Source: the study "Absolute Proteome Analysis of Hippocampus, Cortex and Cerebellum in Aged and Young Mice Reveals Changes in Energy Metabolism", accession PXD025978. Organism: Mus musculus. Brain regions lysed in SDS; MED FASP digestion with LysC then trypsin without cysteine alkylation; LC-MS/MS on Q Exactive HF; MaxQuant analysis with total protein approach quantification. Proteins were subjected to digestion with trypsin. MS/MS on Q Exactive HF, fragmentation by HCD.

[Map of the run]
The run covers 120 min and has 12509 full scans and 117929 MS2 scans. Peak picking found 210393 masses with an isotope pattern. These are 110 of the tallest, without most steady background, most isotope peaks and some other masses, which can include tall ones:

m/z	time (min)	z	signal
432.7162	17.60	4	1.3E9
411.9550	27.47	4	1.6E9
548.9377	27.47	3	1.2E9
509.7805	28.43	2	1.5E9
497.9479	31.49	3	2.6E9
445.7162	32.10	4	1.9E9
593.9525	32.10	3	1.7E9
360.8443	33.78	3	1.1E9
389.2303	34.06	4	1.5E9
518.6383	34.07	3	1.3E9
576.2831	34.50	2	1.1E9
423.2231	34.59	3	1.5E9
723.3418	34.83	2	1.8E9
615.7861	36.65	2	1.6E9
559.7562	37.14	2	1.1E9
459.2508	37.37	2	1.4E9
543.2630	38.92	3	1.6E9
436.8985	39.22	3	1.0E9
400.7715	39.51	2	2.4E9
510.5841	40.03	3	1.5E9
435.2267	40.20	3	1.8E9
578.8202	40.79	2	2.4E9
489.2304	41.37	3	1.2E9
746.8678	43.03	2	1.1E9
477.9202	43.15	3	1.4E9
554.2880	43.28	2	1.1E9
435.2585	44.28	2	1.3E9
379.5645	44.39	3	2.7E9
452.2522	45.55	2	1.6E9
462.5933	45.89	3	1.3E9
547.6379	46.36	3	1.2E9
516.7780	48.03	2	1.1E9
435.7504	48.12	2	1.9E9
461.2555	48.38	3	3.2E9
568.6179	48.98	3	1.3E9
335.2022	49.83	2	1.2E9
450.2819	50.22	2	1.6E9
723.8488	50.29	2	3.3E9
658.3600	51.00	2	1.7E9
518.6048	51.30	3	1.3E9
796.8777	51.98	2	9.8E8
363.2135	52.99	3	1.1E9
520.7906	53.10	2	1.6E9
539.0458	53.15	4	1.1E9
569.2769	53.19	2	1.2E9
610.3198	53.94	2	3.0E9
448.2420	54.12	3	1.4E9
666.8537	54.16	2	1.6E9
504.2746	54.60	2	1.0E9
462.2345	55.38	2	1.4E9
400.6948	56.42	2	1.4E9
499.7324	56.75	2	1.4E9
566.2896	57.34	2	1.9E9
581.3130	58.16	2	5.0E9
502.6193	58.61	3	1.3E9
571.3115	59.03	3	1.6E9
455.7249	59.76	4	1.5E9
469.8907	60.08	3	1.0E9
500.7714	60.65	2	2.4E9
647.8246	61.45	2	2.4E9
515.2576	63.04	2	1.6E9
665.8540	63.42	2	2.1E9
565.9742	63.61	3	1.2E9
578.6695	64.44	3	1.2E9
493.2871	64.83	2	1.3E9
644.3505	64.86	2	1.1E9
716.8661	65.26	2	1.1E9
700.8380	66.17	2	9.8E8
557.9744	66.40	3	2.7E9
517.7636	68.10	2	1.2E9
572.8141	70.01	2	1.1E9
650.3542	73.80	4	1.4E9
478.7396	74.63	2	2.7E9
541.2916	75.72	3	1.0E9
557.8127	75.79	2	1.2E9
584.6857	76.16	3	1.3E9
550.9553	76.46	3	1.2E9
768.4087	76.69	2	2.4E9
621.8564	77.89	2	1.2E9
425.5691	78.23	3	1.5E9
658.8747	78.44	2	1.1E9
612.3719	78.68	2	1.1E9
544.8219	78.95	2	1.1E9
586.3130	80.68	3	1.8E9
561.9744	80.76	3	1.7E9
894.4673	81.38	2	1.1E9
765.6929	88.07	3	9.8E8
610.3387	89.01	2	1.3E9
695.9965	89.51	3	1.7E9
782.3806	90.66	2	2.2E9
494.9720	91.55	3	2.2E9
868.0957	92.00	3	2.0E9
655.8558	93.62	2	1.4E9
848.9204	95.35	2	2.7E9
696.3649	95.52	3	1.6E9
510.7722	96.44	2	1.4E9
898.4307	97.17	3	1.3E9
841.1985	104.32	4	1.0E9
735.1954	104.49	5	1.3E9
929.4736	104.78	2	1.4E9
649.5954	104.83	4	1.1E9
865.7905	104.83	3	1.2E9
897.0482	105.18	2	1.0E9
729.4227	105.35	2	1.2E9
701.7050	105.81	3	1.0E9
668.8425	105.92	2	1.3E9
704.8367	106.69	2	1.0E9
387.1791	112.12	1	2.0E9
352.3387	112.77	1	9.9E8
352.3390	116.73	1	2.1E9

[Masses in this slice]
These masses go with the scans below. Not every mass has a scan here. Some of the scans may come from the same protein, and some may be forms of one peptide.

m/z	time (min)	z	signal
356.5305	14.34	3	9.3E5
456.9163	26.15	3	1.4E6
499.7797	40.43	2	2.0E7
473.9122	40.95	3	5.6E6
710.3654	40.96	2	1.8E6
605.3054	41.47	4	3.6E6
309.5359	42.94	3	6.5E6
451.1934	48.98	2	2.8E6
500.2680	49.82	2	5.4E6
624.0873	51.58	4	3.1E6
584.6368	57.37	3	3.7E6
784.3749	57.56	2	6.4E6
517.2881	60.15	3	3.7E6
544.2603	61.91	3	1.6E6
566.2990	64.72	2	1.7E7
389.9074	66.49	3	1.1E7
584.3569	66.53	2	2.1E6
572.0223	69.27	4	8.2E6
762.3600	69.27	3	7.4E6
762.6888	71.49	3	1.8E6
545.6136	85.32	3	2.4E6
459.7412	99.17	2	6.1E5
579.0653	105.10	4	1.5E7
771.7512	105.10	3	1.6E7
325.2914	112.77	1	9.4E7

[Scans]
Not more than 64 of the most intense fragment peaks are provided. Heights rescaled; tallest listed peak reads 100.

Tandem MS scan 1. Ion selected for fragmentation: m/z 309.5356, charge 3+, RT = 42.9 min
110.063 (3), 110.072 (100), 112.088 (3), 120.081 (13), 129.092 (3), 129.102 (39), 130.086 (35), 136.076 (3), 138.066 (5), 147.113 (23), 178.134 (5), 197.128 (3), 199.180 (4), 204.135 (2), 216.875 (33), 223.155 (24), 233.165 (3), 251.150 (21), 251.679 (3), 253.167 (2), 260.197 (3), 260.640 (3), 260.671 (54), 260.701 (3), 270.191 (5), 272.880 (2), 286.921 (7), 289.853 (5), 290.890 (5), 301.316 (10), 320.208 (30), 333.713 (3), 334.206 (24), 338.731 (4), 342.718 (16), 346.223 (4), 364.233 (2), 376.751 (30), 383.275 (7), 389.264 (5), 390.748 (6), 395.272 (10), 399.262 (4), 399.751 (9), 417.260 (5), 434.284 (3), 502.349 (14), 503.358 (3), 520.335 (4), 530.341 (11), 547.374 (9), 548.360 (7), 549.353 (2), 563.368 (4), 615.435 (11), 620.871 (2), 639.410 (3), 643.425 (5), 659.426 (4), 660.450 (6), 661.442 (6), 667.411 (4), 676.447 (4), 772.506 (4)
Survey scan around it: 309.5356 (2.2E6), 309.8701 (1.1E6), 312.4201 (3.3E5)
Best hit: HLLRFIK
Est. probability: 99%
Could also be: none in contention
From: AMP deaminase 2 (Ampd2, Q9DBT5) (or a close relative)
Annotated peaks: 147.113 [y1]; 260.197 [y2]; 204.135 [y3++]; 563.368 [y4]; 676.447 [y5]; 338.731 [y5++]; 395.272 [y6++]; 251.150 [b2]; 364.233 [b3]; 520.335 [b4]; 260.671 [b4++]; 667.411 [b5]; 334.206 [b5++]; 390.748 [b6++]; 129.102 [y1-H2O]; 130.086 [y1-NH3]; 659.426 [y5-NH3]; 772.506 [y6-NH3]; 346.223 [b3-H2O]; 223.155 [a2]; 639.410 [a5]; 270.191 [int(LR)]; 383.275 [int(LLR)]; 417.260 [int(LRF)]; 530.341 [int(LLRF)]; 110.072 [Imm-H]; 112.088 [Imm-R-NH3]; 120.081 [Imm-F]

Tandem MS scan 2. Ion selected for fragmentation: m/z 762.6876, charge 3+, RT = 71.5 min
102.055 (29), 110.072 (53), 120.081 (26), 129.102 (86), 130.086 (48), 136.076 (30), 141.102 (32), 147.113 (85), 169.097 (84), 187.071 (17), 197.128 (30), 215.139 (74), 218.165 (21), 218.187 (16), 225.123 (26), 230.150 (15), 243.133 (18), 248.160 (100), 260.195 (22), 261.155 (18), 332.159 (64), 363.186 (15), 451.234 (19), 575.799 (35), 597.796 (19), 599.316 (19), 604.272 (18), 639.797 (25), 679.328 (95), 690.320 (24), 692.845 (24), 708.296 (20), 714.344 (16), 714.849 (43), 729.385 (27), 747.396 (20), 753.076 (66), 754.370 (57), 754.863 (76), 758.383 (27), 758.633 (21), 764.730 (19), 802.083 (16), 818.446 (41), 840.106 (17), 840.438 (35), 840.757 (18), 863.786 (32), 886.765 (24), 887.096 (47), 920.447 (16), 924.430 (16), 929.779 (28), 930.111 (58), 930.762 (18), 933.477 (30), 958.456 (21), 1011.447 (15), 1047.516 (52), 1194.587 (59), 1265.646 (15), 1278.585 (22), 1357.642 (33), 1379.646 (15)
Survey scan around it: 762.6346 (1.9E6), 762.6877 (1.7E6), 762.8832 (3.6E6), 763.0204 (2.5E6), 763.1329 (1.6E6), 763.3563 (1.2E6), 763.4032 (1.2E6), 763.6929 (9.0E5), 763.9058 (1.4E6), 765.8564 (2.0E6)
Best hit: ELEGLFHTIDSDNTN[+0.9840]HVDTK
Est. probability: 85%
Could also be: none in contention
From: N-terminal EF-hand calcium-binding protein 2 (Necab2, Q91ZP9)
Annotated peaks: 147.113 [y1]; 248.160 [y2]; 363.186 [y3]; 599.316 [y5]; 714.344 [y6]; 243.133 [b2]; 1357.642 [b12]; 679.328 [b12++]; 129.102 [y1-H2O]; 130.086 [y1-NH3]; 230.150 [y2-H2O]; 225.123 [b2-H2O]; 1011.447 [b18-NH3++]; 102.055 [a1]; 215.139 [a2]; 110.072 [Imm-H]; 120.081 [Imm-F]

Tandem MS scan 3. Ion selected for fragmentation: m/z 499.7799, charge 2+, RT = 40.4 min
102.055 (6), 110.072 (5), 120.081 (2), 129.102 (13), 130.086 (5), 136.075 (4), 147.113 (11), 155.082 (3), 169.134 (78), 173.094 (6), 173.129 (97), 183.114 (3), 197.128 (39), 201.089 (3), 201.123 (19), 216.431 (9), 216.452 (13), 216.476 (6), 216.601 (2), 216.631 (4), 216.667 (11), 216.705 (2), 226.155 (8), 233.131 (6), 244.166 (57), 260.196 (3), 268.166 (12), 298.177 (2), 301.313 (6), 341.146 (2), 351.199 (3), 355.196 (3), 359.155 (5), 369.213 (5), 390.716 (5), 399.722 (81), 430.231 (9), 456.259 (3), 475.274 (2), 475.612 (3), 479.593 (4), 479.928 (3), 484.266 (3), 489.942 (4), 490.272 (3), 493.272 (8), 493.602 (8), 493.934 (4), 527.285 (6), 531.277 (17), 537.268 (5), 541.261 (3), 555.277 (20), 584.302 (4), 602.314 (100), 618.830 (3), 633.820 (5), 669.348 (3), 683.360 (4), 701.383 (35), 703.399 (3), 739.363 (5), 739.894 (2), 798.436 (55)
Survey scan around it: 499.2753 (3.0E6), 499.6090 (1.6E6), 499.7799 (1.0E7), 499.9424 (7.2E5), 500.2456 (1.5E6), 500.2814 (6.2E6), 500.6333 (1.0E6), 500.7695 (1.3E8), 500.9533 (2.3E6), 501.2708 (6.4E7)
Best hit: SLPVATGEPK
Est. probability: 99%
Could also be: none in contention
From: N-terminal EF-hand calcium-binding protein 2 (Necab2, Q91ZP9)
Annotated peaks: 147.113 [y1]; 244.166 [y2]; 430.231 [y4]; 531.277 [y5]; 602.314 [y6]; 701.383 [y7]; 351.199 [y7++]; 798.436 [y8]; 399.722 [y8++]; 456.259 [y9++]; 201.123 [b2]; 298.177 [b3]; 129.102 [y1-H2O]; 130.086 [y1-NH3]; 226.155 [y2-H2O]; 355.196 [y3-H2O]; 584.302 [y6-H2O]; 390.716 [y8-H2O++]; 183.114 [b2-H2O]; 173.129 [a2]; 169.134 [int(PV-CO)]; 197.128 [int(PV)]; 268.166 [int(PVA)]; 359.155 [int(ATGE)]; 369.213 [int(PVAT)]; 555.277 [int(PVATGE)]; 102.055 [Imm-E]

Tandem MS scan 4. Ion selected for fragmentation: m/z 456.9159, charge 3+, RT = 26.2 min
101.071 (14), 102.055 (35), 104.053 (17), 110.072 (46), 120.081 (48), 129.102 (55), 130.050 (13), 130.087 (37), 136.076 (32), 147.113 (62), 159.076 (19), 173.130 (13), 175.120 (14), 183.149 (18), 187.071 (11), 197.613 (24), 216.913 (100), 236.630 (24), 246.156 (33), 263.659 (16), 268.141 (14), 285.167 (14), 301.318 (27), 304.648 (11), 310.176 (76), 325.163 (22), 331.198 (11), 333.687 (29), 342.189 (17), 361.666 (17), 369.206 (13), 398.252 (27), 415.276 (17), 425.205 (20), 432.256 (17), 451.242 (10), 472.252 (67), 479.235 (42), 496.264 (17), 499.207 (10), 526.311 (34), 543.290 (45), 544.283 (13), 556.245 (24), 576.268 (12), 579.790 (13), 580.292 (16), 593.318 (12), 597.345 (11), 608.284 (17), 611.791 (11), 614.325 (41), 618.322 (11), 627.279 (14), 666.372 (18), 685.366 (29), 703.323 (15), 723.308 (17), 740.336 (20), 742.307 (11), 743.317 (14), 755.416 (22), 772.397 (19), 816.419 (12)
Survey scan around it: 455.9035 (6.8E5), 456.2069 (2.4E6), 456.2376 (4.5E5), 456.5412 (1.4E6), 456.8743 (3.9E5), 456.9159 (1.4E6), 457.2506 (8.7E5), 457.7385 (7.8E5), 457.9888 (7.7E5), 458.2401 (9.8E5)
Best hit: RAGLQASAAAPEAR
Est. probability: 99%
Could also be: none in contention
From: AMP deaminase 2 (Ampd2, Q9DBT5)
Annotated peaks: 175.120 [y1]; 246.156 [y2]; 472.252 [y4]; 236.630 [y4++]; 543.290 [y5]; 614.325 [y6]; 685.366 [y7]; 772.397 [y8]; 285.167 [b3]; 398.252 [b4]; 526.311 [b5]; 263.659 [b5++]; 597.345 [b6]; 755.416 [b8]; 268.141 [b3-NH3]; 666.372 [b7-H2O]; 333.687 [b7-H2O++]; 369.206 [b8-H2O++]; 451.242 [p-NH3+++]; 101.071 [Imm-Q]; 102.055 [Imm-E]
Another precursor seems to contribute: QRGPGEDAMDYK (3+, m/z 456.21): 147.113 [y1]; 310.176 [y2]; 342.189 [b3]; 425.205 [y3]; 496.264 [b5]; 556.245 [y4]; 627.279 [y5]; 740.336 [b7]; 742.307 [y6]

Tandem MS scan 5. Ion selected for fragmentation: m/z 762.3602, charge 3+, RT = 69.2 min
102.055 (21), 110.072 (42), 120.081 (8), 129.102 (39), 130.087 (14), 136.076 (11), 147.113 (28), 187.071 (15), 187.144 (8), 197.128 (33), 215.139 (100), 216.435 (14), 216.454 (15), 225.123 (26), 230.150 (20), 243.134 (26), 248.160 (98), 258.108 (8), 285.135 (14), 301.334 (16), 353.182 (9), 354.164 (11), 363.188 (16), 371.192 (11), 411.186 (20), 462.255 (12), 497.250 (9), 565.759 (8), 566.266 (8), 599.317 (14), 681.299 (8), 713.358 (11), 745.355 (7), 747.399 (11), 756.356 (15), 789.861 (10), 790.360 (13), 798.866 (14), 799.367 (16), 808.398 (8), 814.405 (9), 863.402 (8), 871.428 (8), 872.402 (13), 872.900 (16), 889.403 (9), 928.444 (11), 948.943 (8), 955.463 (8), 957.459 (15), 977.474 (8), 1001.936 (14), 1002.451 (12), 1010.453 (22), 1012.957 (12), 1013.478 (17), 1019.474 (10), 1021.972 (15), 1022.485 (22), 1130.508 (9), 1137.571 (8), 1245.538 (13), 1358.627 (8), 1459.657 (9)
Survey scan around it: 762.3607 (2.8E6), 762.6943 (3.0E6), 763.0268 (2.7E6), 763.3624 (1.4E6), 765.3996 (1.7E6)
Compared with scan 2, the neutral mass is about 0.98 Da lighter. The peaks in common include that scan's b2, y1, y2, y3 and y5. Moved by the same mass: that scan's y6 to 713.358.
Best hit: ELEGLFHTIDSDNTNHVDTK
Est. probability: 99%
Could also be: none in contention
From: N-terminal EF-hand calcium-binding protein 2 (Necab2, Q91ZP9)
Annotated peaks: 147.113 [y1]; 248.160 [y2]; 363.188 [y3]; 462.255 [y4]; 599.317 [y5]; 713.358 [y6]; 814.405 [y7]; 928.444 [y8]; 1130.508 [y10]; 565.759 [y10++]; 1245.538 [y11]; 1358.627 [y12]; 1459.657 [y13]; 798.866 [y14++]; 872.402 [y15++]; 957.459 [y17++]; 1021.972 [y18++]; 243.134 [b2]; 1019.474 [b18++]; 129.102 [y1-H2O]; 130.087 [y1-NH3]; 230.150 [y2-H2O]; 789.861 [y14-H2O++]; 790.360 [y14-NH3++]; 863.402 [y15-H2O++]; 948.943 [y17-NH3++]; 1012.957 [y18-H2O++]; 225.123 [b2-H2O]; 354.164 [b3-H2O]; 411.186 [b4-H2O]; 808.398 [b7-H2O]; 1137.571 [b10-H2O]; 1010.453 [b18-H2O++]; 102.055 [a1]; 215.139 [a2]; 756.356 [p-H2O+++]; 187.071 [int(EG)]; 285.135 [int(FH)]; 110.072 [Imm-H]; 120.081 [Imm-F]; 566.266 [y10++ isotope]; 799.367 [y14++ isotope]; 872.900 [y15++ isotope]

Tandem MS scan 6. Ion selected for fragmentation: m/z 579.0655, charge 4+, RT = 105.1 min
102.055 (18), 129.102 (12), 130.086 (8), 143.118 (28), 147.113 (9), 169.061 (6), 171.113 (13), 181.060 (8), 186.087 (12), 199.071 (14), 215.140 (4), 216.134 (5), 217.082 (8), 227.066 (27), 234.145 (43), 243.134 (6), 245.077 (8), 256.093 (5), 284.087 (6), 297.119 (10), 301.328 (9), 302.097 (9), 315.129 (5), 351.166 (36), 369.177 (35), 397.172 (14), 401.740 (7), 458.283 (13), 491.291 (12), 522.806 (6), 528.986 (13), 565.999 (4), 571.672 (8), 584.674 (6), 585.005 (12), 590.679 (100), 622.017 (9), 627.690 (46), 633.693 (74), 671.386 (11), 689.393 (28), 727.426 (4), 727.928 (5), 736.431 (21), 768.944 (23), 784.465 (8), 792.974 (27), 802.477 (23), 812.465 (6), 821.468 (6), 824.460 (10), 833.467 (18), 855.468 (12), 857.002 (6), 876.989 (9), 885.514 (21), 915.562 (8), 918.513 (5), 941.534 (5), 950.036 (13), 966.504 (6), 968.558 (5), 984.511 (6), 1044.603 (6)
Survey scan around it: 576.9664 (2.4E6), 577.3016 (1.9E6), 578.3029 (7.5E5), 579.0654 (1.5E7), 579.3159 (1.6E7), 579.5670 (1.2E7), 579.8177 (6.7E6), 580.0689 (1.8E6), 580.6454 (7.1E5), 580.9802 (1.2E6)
Best hit: EDGLEGQISRLAELIGRLESK
Est. probability: 99%
Could also be: none in contention
From: N-terminal EF-hand calcium-binding protein 2 (Necab2, Q91ZP9)
Annotated peaks: 147.113 [y1]; 234.145 [y2]; 689.393 [y6]; 802.477 [y7]; 401.740 [y7++]; 915.562 [y8]; 458.283 [y8++]; 1044.603 [y9]; 522.806 [y9++]; 736.431 [y13++]; 491.291 [y13+++]; 792.974 [y14++]; 528.986 [y14+++]; 857.002 [y15++]; 571.672 [y15+++]; 885.514 [y16++]; 590.679 [y16+++]; 950.036 [y17++]; 633.693 [y17+++]; 671.386 [y18+++]; 245.077 [b2]; 302.097 [b3]; 129.102 [y1-H2O]; 130.086 [y1-NH3]; 216.134 [y2-H2O]; 784.465 [y7-H2O]; 727.426 [y13-H2O++]; 227.066 [b2-H2O]; 284.087 [b3-H2O]; 397.172 [b4-H2O]; 102.055 [a1]; 217.082 [a2]; 143.118 [int(GL-CO)]; 171.113 [int(GL)]; 186.087 [int(GQ)]; 215.140 [int(LE-CO)]; 243.134 [int(LE)]; 297.119 [int(EGQ-H2O)]; 315.129 [int(EGQ)]; 727.928 [y13-H2O++ isotope]

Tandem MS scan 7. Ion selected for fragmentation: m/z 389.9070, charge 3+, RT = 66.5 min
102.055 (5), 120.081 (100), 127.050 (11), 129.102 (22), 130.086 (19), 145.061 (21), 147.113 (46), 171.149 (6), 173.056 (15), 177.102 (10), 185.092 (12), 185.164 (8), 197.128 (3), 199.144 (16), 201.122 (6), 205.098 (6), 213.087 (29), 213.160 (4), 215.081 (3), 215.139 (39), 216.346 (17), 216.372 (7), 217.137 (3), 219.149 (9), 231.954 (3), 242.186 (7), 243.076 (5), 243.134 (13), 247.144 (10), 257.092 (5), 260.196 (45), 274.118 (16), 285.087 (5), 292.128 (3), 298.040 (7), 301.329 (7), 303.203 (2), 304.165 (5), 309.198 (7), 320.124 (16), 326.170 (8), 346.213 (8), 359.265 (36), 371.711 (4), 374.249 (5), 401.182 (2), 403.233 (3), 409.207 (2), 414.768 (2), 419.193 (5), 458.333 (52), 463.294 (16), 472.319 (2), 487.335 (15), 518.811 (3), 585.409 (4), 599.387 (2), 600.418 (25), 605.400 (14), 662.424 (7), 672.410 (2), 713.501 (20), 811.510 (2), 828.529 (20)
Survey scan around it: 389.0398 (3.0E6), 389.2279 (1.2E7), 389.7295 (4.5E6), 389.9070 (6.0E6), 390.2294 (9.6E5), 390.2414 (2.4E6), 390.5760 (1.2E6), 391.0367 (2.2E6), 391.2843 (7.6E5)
Best hit: LEPDILLRAK
Est. probability: 99%
Could also be: none in contention
From: AMP deaminase 2 (Ampd2, Q9DBT5)
Annotated peaks: 147.113 [y1]; 374.249 [y3]; 487.335 [y4]; 600.418 [y5]; 713.501 [y6]; 828.529 [y7]; 414.768 [y7++]; 463.294 [y8++]; 309.198 [y8+++]; 243.134 [b2]; 129.102 [y1-H2O]; 130.086 [y1-NH3]; 201.122 [y2-NH3]; 811.510 [y7-NH3]; 518.811 [y9-H2O++]; 215.139 [a2]; 326.170 [int(PDI)]; 102.055 [Imm-E]

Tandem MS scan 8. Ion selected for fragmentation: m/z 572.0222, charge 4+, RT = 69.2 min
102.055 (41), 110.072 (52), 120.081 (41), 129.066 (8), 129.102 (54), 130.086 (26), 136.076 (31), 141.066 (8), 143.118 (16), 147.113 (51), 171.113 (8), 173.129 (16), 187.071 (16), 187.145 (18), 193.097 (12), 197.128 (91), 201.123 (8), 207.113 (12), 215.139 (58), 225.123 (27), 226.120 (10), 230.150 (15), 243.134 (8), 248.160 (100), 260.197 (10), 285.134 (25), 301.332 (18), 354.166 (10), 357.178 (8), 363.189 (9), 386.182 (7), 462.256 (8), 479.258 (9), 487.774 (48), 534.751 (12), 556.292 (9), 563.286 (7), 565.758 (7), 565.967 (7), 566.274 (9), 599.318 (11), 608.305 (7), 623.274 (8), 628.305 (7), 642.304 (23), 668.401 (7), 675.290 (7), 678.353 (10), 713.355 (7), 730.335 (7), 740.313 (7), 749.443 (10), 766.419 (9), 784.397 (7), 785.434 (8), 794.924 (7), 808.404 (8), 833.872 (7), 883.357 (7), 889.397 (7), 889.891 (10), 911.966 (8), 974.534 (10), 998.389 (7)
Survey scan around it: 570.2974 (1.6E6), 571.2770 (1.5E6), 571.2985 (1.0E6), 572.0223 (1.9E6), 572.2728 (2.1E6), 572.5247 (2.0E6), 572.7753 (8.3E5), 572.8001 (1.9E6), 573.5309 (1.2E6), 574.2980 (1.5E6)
Same neutral mass as scan 5, in a different charge state and at about the same time. Shared peaks include that scan's b2, y1, y2, y3, y4, y5, y6 and y10++.
Best hit: ELEGLFHTIDSDNTNHVDTK
Est. probability: 99%
Could also be: none in contention
From: N-terminal EF-hand calcium-binding protein 2 (Necab2, Q91ZP9)
Annotated peaks: 147.113 [y1]; 248.160 [y2]; 363.189 [y3]; 462.256 [y4]; 599.318 [y5]; 713.355 [y6]; 357.178 [y6++]; 565.758 [y10++]; 623.274 [y11++]; 730.335 [y13++]; 243.134 [b2]; 129.102 [y1-H2O]; 130.086 [y1-NH3]; 230.150 [y2-H2O]; 225.123 [b2-H2O]; 354.166 [b3-H2O]; 808.404 [b7-H2O]; 102.055 [a1]; 215.139 [a2]; 143.118 [int(GL-CO)]; 171.113 [int(GL)]; 187.071 [int(EG)]; 285.134 [int(FH)]; 386.182 [int(FHT)]; 110.072 [Imm-H]; 120.081 [Imm-F]

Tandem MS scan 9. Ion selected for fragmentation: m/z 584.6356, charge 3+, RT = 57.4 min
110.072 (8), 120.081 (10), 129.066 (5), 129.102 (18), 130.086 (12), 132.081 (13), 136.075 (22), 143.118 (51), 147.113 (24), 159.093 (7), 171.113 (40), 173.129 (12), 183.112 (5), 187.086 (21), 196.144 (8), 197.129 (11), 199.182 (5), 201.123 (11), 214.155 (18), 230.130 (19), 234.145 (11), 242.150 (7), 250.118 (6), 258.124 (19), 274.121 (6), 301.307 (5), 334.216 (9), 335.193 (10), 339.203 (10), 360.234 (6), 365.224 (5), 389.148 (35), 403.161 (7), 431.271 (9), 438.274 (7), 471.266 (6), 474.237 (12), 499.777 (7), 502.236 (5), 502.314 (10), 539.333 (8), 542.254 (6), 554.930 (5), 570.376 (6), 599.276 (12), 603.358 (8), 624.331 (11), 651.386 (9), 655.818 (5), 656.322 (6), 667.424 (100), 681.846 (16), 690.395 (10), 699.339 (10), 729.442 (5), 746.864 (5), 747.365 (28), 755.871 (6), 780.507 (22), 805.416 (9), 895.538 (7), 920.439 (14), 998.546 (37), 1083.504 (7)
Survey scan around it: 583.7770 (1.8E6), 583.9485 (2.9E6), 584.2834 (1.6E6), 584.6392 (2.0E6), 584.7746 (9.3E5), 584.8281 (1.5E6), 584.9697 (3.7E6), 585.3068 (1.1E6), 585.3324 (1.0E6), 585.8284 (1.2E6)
Best hit: QILSLNYDDSTAAGRK
Est. probability: 99%
Could also be: none in contention
From: WASH complex subunit 5 (Washc5, Q8C2E7)
Annotated peaks: 147.113 [y1]; 360.234 [y3]; 431.271 [y4]; 502.314 [y5]; 603.358 [y6]; 690.395 [y7]; 805.416 [y8]; 920.439 [y9]; 1083.504 [y10]; 542.254 [y10++]; 599.276 [y11++]; 655.818 [y12++]; 699.339 [y13++]; 755.871 [y14++]; 242.150 [b2]; 129.102 [y1-H2O]; 130.086 [y1-NH3]; 746.864 [y14-H2O++]; 747.365 [y14-NH3++]; 651.386 [b6-H2O]; 214.155 [a2]; 136.075 [Imm-Y]; 656.322 [y12++ isotope]

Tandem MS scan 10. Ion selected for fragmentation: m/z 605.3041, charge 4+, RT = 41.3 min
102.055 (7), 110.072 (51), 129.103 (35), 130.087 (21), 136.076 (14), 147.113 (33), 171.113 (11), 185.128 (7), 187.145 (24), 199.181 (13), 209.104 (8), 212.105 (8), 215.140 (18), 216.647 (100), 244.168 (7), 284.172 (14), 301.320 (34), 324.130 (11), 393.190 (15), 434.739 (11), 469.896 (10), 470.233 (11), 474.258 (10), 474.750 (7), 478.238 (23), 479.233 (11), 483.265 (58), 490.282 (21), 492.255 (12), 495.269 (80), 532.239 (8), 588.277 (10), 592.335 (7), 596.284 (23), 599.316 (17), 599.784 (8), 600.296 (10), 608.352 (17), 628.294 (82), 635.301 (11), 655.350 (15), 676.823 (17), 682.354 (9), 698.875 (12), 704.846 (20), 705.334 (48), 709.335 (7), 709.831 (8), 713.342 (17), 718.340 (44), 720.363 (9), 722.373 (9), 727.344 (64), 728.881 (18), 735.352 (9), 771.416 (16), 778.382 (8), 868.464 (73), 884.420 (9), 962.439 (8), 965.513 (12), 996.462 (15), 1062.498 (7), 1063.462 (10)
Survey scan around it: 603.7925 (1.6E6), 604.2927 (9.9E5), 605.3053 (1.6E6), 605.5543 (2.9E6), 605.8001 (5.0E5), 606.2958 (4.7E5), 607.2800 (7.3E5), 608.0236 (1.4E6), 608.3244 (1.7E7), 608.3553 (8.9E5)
Best hit: PSHAVNESRYGGPTPPYIPNHK
Est. probability: 99%
Could also be: none in contention
From: N-terminal EF-hand calcium-binding protein 2 (Necab2, Q91ZP9)
Annotated peaks: 147.113 [y1]; 284.172 [y2]; 495.269 [y4]; 608.352 [y5]; 771.416 [y6]; 868.464 [y7]; 434.739 [y7++]; 965.513 [y8]; 483.265 [y8++]; 393.190 [b4]; 492.255 [b5]; 735.352 [b7]; 599.784 [b11++]; 628.294 [b12++]; 676.823 [b13++]; 727.344 [b14++]; 129.103 [y1-H2O]; 130.087 [y1-NH3]; 478.238 [y4-NH3]; 474.750 [y8-NH3++]; 718.340 [b14-H2O++]; 171.113 [int(AV)]; 209.104 [int(HA)]; 212.105 [int(PN)]; 682.354 [int(PPYIPN)]; 102.055 [Imm-E]; 110.072 [Imm-H]; 136.076 [Imm-Y]

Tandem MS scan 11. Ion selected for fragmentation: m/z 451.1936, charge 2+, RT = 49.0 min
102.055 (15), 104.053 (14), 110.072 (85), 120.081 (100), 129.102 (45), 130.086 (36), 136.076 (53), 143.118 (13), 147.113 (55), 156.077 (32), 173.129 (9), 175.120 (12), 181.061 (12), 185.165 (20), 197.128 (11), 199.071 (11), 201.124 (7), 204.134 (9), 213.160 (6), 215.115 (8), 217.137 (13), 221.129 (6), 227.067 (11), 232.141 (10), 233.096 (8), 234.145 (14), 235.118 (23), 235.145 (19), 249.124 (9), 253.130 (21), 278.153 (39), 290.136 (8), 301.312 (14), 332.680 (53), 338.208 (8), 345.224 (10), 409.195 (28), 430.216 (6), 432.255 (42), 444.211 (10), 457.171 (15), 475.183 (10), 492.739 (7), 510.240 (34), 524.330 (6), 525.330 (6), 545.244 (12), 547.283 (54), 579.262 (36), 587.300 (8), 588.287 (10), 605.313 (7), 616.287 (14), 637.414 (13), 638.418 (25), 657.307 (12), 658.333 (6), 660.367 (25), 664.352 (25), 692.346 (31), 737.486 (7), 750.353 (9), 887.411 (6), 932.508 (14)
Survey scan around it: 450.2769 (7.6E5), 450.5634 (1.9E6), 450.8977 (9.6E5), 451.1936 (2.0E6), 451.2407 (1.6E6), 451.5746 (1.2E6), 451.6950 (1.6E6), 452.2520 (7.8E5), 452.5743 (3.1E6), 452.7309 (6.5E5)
Best hit: EDFTMMK
Est. probability: 99%
Could also be: none in contention
From: Glycogen [starch] synthase, muscle (Gys1, Q9Z1E4)
Annotated peaks: 147.113 [y1]; 278.153 [y2]; 409.195 [y3]; 510.240 [y4]; 657.307 [y5]; 129.102 [y1-H2O]; 130.086 [y1-NH3]; 227.067 [b2-H2O]; 475.183 [b4-H2O]; 102.055 [a1]; 104.053 [Imm-M]; 120.081 [Imm-F]

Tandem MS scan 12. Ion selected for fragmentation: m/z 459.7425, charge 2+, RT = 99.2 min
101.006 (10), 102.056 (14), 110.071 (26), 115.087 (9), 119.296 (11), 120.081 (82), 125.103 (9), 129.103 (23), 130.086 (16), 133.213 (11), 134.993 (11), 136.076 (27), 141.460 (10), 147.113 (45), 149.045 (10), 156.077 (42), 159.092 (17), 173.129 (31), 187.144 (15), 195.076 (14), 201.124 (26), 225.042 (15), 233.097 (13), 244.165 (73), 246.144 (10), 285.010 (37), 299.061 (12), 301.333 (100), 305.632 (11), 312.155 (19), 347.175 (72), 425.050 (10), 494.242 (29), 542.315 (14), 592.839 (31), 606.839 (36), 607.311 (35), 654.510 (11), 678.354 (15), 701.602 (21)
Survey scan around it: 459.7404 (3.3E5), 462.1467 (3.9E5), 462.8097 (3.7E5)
Best hit: [-17.0265]-QSLLFCPK
Est. probability: 70%
Could also be: none in contention
From: OCIA domain-containing protein 2 (Ociad2, Q9D8W7), if the peptide is right
Annotated peaks: 147.113 [y1]; 244.165 [y2]; 347.175 [y3]; 494.242 [y4]; 312.155 [b3]; 129.103 [y1-H2O]; 130.086 [y1-NH3]; 120.081 [Imm-F]

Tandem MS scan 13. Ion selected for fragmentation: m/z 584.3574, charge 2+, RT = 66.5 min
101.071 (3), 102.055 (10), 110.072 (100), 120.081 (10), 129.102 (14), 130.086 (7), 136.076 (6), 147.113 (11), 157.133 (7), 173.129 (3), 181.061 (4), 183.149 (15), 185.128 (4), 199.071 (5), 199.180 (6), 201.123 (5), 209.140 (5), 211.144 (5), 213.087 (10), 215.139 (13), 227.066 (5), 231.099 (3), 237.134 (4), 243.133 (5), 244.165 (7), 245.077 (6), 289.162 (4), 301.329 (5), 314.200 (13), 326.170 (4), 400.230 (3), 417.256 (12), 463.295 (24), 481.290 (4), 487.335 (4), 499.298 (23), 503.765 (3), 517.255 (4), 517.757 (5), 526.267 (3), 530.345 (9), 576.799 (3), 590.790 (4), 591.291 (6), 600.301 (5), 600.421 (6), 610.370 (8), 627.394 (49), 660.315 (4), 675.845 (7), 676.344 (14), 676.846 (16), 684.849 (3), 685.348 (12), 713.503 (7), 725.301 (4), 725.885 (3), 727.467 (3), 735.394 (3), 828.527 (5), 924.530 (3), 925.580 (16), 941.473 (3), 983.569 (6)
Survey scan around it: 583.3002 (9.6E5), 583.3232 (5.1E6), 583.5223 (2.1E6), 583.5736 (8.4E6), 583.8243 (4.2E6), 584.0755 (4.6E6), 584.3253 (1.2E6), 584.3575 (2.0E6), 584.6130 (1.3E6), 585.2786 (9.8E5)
The same neutral mass as scan 7, at another charge and at about the same time. Recurring here: that scan's b2, y1, y4, y5, y6, y7 and y8++.
Best hit: LEPDILLRAK
Est. probability: 99%
Could also be: none in contention
From: AMP deaminase 2 (Ampd2, Q9DBT5)
Annotated peaks: 147.113 [y1]; 487.335 [y4]; 600.421 [y5]; 713.503 [y6]; 828.527 [y7]; 925.580 [y8]; 463.295 [y8++]; 243.133 [b2]; 129.102 [y1-H2O]; 130.086 [y1-NH3]; 201.123 [y2-NH3]; 215.139 [a2]; 102.055 [Imm-E]

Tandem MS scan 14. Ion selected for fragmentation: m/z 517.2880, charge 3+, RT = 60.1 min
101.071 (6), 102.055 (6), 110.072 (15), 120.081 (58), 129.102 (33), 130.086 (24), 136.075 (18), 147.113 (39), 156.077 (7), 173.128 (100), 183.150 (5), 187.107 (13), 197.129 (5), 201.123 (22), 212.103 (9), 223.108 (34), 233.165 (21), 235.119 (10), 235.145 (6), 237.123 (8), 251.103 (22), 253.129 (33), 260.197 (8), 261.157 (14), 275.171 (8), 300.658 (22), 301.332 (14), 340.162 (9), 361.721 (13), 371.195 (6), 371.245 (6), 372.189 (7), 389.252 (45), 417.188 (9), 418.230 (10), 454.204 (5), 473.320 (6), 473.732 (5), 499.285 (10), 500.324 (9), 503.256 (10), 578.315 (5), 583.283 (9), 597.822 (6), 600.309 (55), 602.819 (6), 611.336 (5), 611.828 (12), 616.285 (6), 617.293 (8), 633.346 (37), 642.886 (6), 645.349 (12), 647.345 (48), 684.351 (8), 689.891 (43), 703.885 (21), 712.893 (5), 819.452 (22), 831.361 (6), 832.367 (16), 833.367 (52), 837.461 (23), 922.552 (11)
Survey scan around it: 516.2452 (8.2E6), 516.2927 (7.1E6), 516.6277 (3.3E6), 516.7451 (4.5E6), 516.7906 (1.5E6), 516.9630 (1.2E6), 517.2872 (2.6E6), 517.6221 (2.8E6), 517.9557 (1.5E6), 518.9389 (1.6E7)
Best hit: FLARYVSLPNQNK
Est. probability: 99%
Could also be: none in contention
From: (Lyso)-N-acylphosphatidylethanolamine lipase (Abhd4, Q8VD66)
Annotated peaks: 147.113 [y1]; 503.256 [y4]; 600.309 [y5]; 300.658 [y5++]; 261.157 [b2]; 837.461 [b7]; 645.349 [b11++]; 129.102 [y1-H2O]; 130.086 [y1-NH3]; 372.189 [y3-NH3]; 583.283 [y5-NH3]; 633.346 [b5-H2O]; 819.452 [b7-H2O]; 233.165 [a2]; 340.162 [int(PNQ)]; 454.204 [int(PNQN)]; 101.071 [Imm-Q]; 120.081 [Imm-F]; 136.075 [Imm-Y]

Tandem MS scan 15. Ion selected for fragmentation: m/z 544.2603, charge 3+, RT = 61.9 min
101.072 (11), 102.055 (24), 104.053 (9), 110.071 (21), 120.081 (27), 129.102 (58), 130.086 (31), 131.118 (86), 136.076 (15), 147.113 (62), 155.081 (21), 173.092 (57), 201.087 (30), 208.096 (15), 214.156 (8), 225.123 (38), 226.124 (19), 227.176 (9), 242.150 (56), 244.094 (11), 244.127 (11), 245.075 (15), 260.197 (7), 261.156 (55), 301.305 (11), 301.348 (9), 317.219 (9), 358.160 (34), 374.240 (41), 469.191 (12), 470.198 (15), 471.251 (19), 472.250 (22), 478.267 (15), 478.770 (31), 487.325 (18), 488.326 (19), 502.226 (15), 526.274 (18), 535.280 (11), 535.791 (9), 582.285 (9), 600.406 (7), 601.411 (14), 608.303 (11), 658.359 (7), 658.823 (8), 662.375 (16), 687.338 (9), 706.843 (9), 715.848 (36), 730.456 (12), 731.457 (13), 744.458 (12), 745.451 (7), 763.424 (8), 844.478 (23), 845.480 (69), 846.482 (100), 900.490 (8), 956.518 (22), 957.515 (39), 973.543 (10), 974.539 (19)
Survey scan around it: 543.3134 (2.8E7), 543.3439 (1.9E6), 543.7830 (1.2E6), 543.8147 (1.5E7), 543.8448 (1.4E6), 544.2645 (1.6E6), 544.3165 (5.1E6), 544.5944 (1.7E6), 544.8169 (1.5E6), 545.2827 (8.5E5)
Best hit: AEGGTGEEHDLFAGLK
Est. probability: 99%
Could also be: none in contention
From: Zinc finger SWIM domain-containing protein 8 (Zswim8, Q3UHH1)
Annotated peaks: 147.113 [y1]; 260.197 [y2]; 317.219 [y3]; 900.490 [y8]; 608.303 [y11++]; 658.823 [y12++]; 687.338 [y13++]; 715.848 [y14++]; 201.087 [b2]; 129.102 [y1-H2O]; 130.086 [y1-NH3]; 706.843 [y14-H2O++]; 173.092 [a2]; 242.150 [int(AGL)]; 244.094 [int(EGG)]; 102.055 [Imm-E]; 110.071 [Imm-H]; 120.081 [Imm-F]

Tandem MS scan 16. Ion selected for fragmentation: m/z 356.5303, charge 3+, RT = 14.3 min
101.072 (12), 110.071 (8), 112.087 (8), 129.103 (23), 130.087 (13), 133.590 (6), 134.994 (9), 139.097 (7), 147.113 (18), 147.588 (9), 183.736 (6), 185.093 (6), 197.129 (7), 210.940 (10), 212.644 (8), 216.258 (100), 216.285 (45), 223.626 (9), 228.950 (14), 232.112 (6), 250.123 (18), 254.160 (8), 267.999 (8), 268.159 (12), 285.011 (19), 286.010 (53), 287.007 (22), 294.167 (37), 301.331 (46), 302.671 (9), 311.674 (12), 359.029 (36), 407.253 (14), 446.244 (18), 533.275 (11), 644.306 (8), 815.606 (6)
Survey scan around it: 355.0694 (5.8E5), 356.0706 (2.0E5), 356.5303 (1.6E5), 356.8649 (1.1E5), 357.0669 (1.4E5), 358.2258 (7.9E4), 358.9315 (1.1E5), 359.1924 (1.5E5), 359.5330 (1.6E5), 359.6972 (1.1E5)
Best hit: RHLQSPVCK
Est. probability: 99%
Could also be: none in contention
From: N-terminal EF-hand calcium-binding protein 2 (Necab2, Q91ZP9)
Annotated peaks: 147.113 [y1]; 250.123 [y2]; 446.244 [y4]; 223.626 [y4++]; 533.275 [y5]; 294.167 [b2]; 147.588 [b2++]; 407.253 [b3]; 268.159 [b4++]; 311.674 [b5++]; 129.103 [y1-H2O]; 130.087 [y1-NH3]; 232.112 [y2-H2O]; 644.306 [y6-NH3]; 302.671 [b5-H2O++]; 101.072 [Imm-Q]; 110.071 [Imm-H]; 112.087 [Imm-R-NH3]

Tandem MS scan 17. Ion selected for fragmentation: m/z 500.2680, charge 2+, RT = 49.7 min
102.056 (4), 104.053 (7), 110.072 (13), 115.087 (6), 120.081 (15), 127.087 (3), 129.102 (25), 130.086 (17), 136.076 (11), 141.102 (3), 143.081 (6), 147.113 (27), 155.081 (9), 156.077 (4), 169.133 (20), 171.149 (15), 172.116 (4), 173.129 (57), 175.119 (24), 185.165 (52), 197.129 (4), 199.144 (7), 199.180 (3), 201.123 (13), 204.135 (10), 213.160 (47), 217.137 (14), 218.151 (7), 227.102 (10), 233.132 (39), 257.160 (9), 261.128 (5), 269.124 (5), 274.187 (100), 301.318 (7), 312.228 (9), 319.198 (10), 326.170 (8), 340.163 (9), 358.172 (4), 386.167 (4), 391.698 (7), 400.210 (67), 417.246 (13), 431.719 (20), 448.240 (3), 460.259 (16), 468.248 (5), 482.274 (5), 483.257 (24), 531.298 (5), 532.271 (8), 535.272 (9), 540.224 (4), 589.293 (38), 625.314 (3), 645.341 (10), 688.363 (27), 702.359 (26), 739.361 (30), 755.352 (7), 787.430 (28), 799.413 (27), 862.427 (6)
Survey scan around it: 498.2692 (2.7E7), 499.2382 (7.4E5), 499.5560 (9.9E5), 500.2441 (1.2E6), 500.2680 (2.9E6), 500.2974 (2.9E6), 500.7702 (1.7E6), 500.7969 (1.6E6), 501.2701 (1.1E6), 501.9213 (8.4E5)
Best hit: SLPGNAPCLK
Est. probability: 99%
Could also be: none in contention
From: AMP deaminase 2 (Ampd2, Q9DBT5)
Annotated peaks: 147.113 [y1]; 460.259 [y4]; 531.298 [y5]; 645.341 [y6]; 702.359 [y7]; 799.413 [y8]; 400.210 [y8++]; 201.123 [b2]; 129.102 [y1-H2O]; 130.086 [y1-NH3]; 391.698 [y8-NH3++]; 448.240 [y9-NH3++]; 173.129 [a2]; 269.124 [int(PGN)]; 340.163 [int(PGNA)]; 540.224 [int(PGNAPC)]
Another precursor seems to contribute: LVVVGDGGVGK (2+, m/z 500.30): 204.135 [y2]; 213.160 [b2]; 312.228 [b3]; 417.246 [y5]; 532.271 [y6]; 589.293 [y7]; 688.363 [y8]; 787.430 [y9]

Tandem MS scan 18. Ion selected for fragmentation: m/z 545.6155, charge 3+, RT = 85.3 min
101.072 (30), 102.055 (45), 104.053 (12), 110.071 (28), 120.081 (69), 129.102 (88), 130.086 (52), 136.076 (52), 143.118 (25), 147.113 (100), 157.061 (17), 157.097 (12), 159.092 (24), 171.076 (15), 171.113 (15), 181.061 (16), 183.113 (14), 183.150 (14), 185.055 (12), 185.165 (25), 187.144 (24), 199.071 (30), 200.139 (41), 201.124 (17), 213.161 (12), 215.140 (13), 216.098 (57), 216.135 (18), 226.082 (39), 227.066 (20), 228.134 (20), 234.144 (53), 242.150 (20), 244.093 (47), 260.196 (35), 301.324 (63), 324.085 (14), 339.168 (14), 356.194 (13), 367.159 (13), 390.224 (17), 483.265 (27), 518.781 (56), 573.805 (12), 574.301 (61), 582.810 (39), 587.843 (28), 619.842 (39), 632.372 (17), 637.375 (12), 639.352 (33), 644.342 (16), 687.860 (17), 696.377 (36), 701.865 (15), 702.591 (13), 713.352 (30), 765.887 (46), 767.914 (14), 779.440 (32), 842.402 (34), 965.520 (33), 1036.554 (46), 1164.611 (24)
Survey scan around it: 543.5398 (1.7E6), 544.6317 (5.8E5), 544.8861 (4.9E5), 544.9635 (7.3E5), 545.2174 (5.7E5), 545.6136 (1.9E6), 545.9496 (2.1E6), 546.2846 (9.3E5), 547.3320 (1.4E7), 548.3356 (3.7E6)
Best hit: NENLQAWFREISK
Est. probability: 99%
Could also be: none in contention
From: WASH complex subunit 5 (Washc5, Q8C2E7)
Annotated peaks: 147.113 [y1]; 234.144 [y2]; 632.372 [y5]; 779.440 [y6]; 390.224 [y6++]; 965.520 [y7]; 483.265 [y7++]; 1036.554 [y8]; 518.781 [y8++]; 1164.611 [y9]; 582.810 [y9++]; 639.352 [y10++]; 696.377 [y11++]; 244.093 [b2]; 129.102 [y1-H2O]; 130.086 [y1-NH3]; 216.135 [y2-H2O]; 573.805 [y9-H2O++]; 574.301 [y9-NH3++]; 687.860 [y11-NH3++]; 226.082 [b2-H2O]; 227.066 [b2-NH3]; 216.098 [a2]; 183.113 [int(IS-H2O)]; 200.139 [int(NL-CO)]; 201.124 [int(IS)]; 228.134 [int(NL)]; 242.150 [int(LQ)]; 356.194 [int(NLQ)]; 101.072 [Imm-Q]; 102.055 [Imm-E]; 120.081 [Imm-F]; 159.092 [Imm-W]

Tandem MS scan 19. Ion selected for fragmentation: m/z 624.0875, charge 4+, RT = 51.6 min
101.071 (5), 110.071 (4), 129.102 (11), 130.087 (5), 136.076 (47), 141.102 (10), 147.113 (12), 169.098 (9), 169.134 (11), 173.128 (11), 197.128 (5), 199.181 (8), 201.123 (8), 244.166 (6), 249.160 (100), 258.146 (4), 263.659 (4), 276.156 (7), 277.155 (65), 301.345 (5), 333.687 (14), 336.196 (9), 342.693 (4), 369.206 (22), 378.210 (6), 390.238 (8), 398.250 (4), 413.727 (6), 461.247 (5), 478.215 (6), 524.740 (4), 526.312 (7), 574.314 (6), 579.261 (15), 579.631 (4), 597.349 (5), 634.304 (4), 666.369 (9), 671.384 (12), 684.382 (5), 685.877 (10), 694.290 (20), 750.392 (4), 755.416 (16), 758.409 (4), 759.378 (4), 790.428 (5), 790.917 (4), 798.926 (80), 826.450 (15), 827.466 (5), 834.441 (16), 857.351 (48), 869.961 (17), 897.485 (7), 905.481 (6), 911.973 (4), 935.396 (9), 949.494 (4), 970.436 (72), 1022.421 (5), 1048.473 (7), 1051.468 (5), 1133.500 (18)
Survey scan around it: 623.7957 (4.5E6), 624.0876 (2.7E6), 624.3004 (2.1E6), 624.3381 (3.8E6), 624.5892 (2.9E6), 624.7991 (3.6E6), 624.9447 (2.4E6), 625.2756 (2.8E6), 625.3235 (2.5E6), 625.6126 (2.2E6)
Against scan 4, this peptide measures about 1124.60 Da heavier. Shared peaks include that scan's b4, b5, b5++, b6 and b8. Shifted by that mass, divided by the ion's charge: scan 4's y4++ to 798.926 (y16++ here).
Best hit: RAGLQASAAAPEARSGLGASPLQSAR
Est. probability: 90%
Could also be: none in contention
From: AMP deaminase 2 (Ampd2, Q9DBT5)
Annotated peaks: 461.247 [y4]; 671.384 [y6]; 336.196 [y6++]; 758.409 [y7]; 685.877 [y14++]; 750.392 [y15++]; 798.926 [y16++]; 834.441 [y17++]; 869.961 [y18++]; 905.481 [y19++]; 398.250 [b4]; 526.312 [b5]; 263.659 [b5++]; 597.349 [b6]; 684.382 [b7]; 342.693 [b7++]; 755.416 [b8]; 378.210 [b8++]; 826.450 [b9]; 413.727 [b9++]; 897.485 [b10]; 911.973 [b20++]; 666.369 [b7-H2O]; 333.687 [b7-H2O++]; 369.206 [b8-H2O++]; 258.146 [int(SGL)]; 101.071 [Imm-Q]
Another precursor seems to contribute: IYLYDTSDEK (2+, m/z 623.79): 147.113 [y1]; 276.156 [y2]; 277.155 [b2]; 390.238 [b3]; 478.215 [y4]; 579.261 [y5]; 694.290 [y6]; 857.351 [y7]; 970.436 [y8]; 1133.500 [y9]

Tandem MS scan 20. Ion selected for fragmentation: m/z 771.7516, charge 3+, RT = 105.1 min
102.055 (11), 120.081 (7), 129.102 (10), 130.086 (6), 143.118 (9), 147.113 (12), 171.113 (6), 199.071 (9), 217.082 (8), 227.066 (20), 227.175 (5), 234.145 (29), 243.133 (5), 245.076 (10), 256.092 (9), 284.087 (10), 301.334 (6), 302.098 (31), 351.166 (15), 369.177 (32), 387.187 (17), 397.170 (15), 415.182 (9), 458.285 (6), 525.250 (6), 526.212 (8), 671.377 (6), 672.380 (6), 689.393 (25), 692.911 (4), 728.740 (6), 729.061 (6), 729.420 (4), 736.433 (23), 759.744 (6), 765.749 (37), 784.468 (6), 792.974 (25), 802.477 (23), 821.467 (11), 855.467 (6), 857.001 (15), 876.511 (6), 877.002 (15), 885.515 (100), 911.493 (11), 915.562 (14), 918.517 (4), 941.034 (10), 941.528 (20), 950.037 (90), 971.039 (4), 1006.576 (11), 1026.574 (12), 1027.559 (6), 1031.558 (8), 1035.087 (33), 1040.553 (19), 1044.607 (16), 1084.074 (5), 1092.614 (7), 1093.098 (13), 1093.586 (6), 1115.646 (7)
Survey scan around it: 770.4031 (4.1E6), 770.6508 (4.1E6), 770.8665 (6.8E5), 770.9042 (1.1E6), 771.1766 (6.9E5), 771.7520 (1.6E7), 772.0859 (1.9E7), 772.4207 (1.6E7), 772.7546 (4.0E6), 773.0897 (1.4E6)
The same neutral mass as scan 6, at another charge and at about the same time. Recurring here: scan 6's y8, y8++, y9, y13++, y14++, y15++, y16++ and y17++.
Best hit: EDGLEGQISRLAELIGRLESK
Est. probability: 99%
Could also be: none in contention
From: N-terminal EF-hand calcium-binding protein 2 (Necab2, Q91ZP9)
Annotated peaks: 147.113 [y1]; 234.145 [y2]; 689.393 [y6]; 802.477 [y7]; 915.562 [y8]; 458.285 [y8++]; 1044.607 [y9]; 1115.646 [y10]; 692.911 [y12++]; 736.433 [y13++]; 792.974 [y14++]; 857.001 [y15++]; 885.515 [y16++]; 950.037 [y17++]; 1006.576 [y18++]; 1035.087 [y19++]; 728.740 [y20+++]; 245.076 [b2]; 302.098 [b3]; 415.182 [b4]; 1040.553 [b19++]; 1084.074 [b20++]; 129.102 [y1-H2O]; 130.086 [y1-NH3]; 671.377 [y6-H2O]; 784.468 [y7-H2O]; 876.511 [y16-H2O++]; 877.002 [y16-NH3++]; 941.034 [y17-H2O++]; 941.528 [y17-NH3++]; 227.066 [b2-H2O]; 284.087 [b3-H2O]; 397.170 [b4-H2O]; 526.212 [b5-H2O]; 1031.558 [b19-H2O++]; 102.055 [a1]; 217.082 [a2]; 387.187 [a4]; 765.749 [p-H2O+++]; 143.118 [int(GL-CO)]; 171.113 [int(GL)]; 227.175 [int(LI)]; 243.133 [int(LE)]

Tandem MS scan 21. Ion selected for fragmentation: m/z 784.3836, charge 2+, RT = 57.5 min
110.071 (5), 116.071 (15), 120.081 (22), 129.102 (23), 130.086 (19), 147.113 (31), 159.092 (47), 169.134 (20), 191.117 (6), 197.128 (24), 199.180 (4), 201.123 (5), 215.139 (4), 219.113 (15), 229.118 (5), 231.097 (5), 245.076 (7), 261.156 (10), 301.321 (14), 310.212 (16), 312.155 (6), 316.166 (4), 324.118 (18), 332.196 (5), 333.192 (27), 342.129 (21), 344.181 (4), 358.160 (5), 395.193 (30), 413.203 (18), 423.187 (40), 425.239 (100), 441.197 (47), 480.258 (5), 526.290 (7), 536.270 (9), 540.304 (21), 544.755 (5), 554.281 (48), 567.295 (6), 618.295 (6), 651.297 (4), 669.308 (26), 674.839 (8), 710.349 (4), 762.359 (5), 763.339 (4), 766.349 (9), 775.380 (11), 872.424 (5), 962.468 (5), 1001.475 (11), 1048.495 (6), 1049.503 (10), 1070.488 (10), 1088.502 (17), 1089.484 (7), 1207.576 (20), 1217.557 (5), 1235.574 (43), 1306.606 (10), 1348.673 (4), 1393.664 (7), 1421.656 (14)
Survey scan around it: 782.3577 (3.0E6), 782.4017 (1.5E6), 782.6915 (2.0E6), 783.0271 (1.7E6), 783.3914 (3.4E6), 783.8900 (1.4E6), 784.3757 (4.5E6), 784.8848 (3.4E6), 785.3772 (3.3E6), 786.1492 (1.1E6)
Best hit: IIRECQEESFWK
Est. probability: 90%
Could also be: none in contention
From: OCIA domain-containing protein 2 (Ociad2, Q9D8W7)
Annotated peaks: 147.113 [y1]; 333.192 [y2]; 480.258 [y3]; 567.295 [y4]; 872.424 [b7]; 1001.475 [b8]; 1088.502 [b9]; 544.755 [b9++]; 1235.574 [b10]; 618.295 [b10++]; 1421.656 [b11]; 129.102 [y1-H2O]; 130.086 [y1-NH3]; 316.166 [y2-NH3]; 1070.488 [b9-H2O]; 1217.557 [b10-H2O]; 199.180 [a2]; 1207.576 [a10]; 1393.664 [a11]; 775.380 [p-H2O++]; 120.081 [Imm-F]; 159.092 [Imm-W]

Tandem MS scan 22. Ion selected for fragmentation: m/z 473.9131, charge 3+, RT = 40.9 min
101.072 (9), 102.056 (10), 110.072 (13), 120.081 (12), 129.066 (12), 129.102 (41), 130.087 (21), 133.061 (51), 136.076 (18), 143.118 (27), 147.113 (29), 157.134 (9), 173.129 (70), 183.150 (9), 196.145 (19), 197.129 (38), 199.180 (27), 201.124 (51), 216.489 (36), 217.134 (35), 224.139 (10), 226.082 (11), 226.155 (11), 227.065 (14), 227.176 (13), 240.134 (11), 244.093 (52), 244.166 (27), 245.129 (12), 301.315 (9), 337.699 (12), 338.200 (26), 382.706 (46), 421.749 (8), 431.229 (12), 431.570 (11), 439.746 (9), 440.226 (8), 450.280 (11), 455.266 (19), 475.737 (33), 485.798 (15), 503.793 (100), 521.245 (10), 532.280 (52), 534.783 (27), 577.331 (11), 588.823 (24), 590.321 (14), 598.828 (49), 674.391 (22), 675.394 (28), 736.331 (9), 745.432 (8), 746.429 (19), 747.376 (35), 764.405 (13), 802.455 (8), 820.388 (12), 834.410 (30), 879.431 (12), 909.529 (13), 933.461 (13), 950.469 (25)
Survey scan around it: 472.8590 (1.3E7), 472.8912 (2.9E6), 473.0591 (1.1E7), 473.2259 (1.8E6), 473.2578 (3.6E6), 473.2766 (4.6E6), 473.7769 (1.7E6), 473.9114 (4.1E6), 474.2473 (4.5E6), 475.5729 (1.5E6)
Best hit: DQILADSRYNPK
Est. probability: 99%
Could also be: none in contention
From: WASH complex subunit 5 (Washc5, Q8C2E7)
Annotated peaks: 147.113 [y1]; 244.166 [y2]; 764.405 [y6]; 382.706 [y6++]; 879.431 [y7]; 950.469 [y8]; 475.737 [y8++]; 532.280 [y9++]; 588.823 [y10++]; 244.093 [b2]; 129.102 [y1-H2O]; 130.087 [y1-NH3]; 226.155 [y2-H2O]; 747.376 [y6-NH3]; 226.082 [b2-H2O]; 227.065 [b2-NH3]; 521.245 [int(SRYN)]; 101.072 [Imm-Q]; 136.076 [Imm-Y]

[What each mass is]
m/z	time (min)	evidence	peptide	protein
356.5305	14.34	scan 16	RHLQSPVCK	Necab2
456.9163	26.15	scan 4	RAGLQASAAAPEAR	Ampd2
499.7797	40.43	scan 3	SLPVATGEPK	Necab2
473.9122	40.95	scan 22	DQILADSRYNPK	Washc5
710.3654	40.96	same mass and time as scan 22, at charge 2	DQILADSRYNPK	Washc5
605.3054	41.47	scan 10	PSHAVNESRYGGPTPPYIPNHK	Necab2
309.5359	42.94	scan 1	HLLRFIK	Ampd2 (or a close relative)
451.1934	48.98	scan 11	EDFTMMK	Gys1
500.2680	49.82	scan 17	SLPGNAPCLK	Ampd2
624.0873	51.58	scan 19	RAGLQASAAAPEARSGLGASPLQSAR	Ampd2
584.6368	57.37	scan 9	QILSLNYDDSTAAGRK	Washc5
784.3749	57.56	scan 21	IIRECQEESFWK	Ociad2
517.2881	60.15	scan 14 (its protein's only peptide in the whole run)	FLARYVSLPNQNK	Abhd4 (rests on one peptide)
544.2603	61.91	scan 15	AEGGTGEEHDLFAGLK	Zswim8
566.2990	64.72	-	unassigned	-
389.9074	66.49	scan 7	LEPDILLRAK	Ampd2
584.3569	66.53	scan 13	LEPDILLRAK	Ampd2
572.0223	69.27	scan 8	ELEGLFHTIDSDNTNHVDTK	Necab2
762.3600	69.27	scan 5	ELEGLFHTIDSDNTNHVDTK	Necab2
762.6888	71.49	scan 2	ELEGLFHTIDSDNTN[+0.9840]HVDTK	Necab2
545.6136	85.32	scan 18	NENLQAWFREISK	Washc5
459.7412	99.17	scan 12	[-17.0265]-QSLLFCPK (uncertain)	Ociad2, if the peptide is right
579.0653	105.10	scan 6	EDGLEGQISRLAELIGRLESK	Necab2
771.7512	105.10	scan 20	EDGLEGQISRLAELIGRLESK	Necab2
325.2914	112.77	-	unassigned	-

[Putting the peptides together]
- Scans 1, 4, 7, 13, 17 and 19: 5 peptides of AMP deaminase 2 (Ampd2, Q9DBT5). These scans cover residues 19-54, 118-127 and 375-381 of its 824 residues. 1 of the peptides could also come from a close relative.
- Scans 2, 3, 5, 6, 8, 10, 16 and 20: 5 peptides of N-terminal EF-hand calcium-binding protein 2 (Necab2, Q91ZP9). These scans cover residues 101-120, 208-229, 238-268 and 350-358 of its 389 residues.
- Scans 9, 18 and 22: 3 peptides of WASH complex subunit 5 (Washc5, Q8C2E7). These scans cover residues 397-408 and 469-497 of its 1159 residues.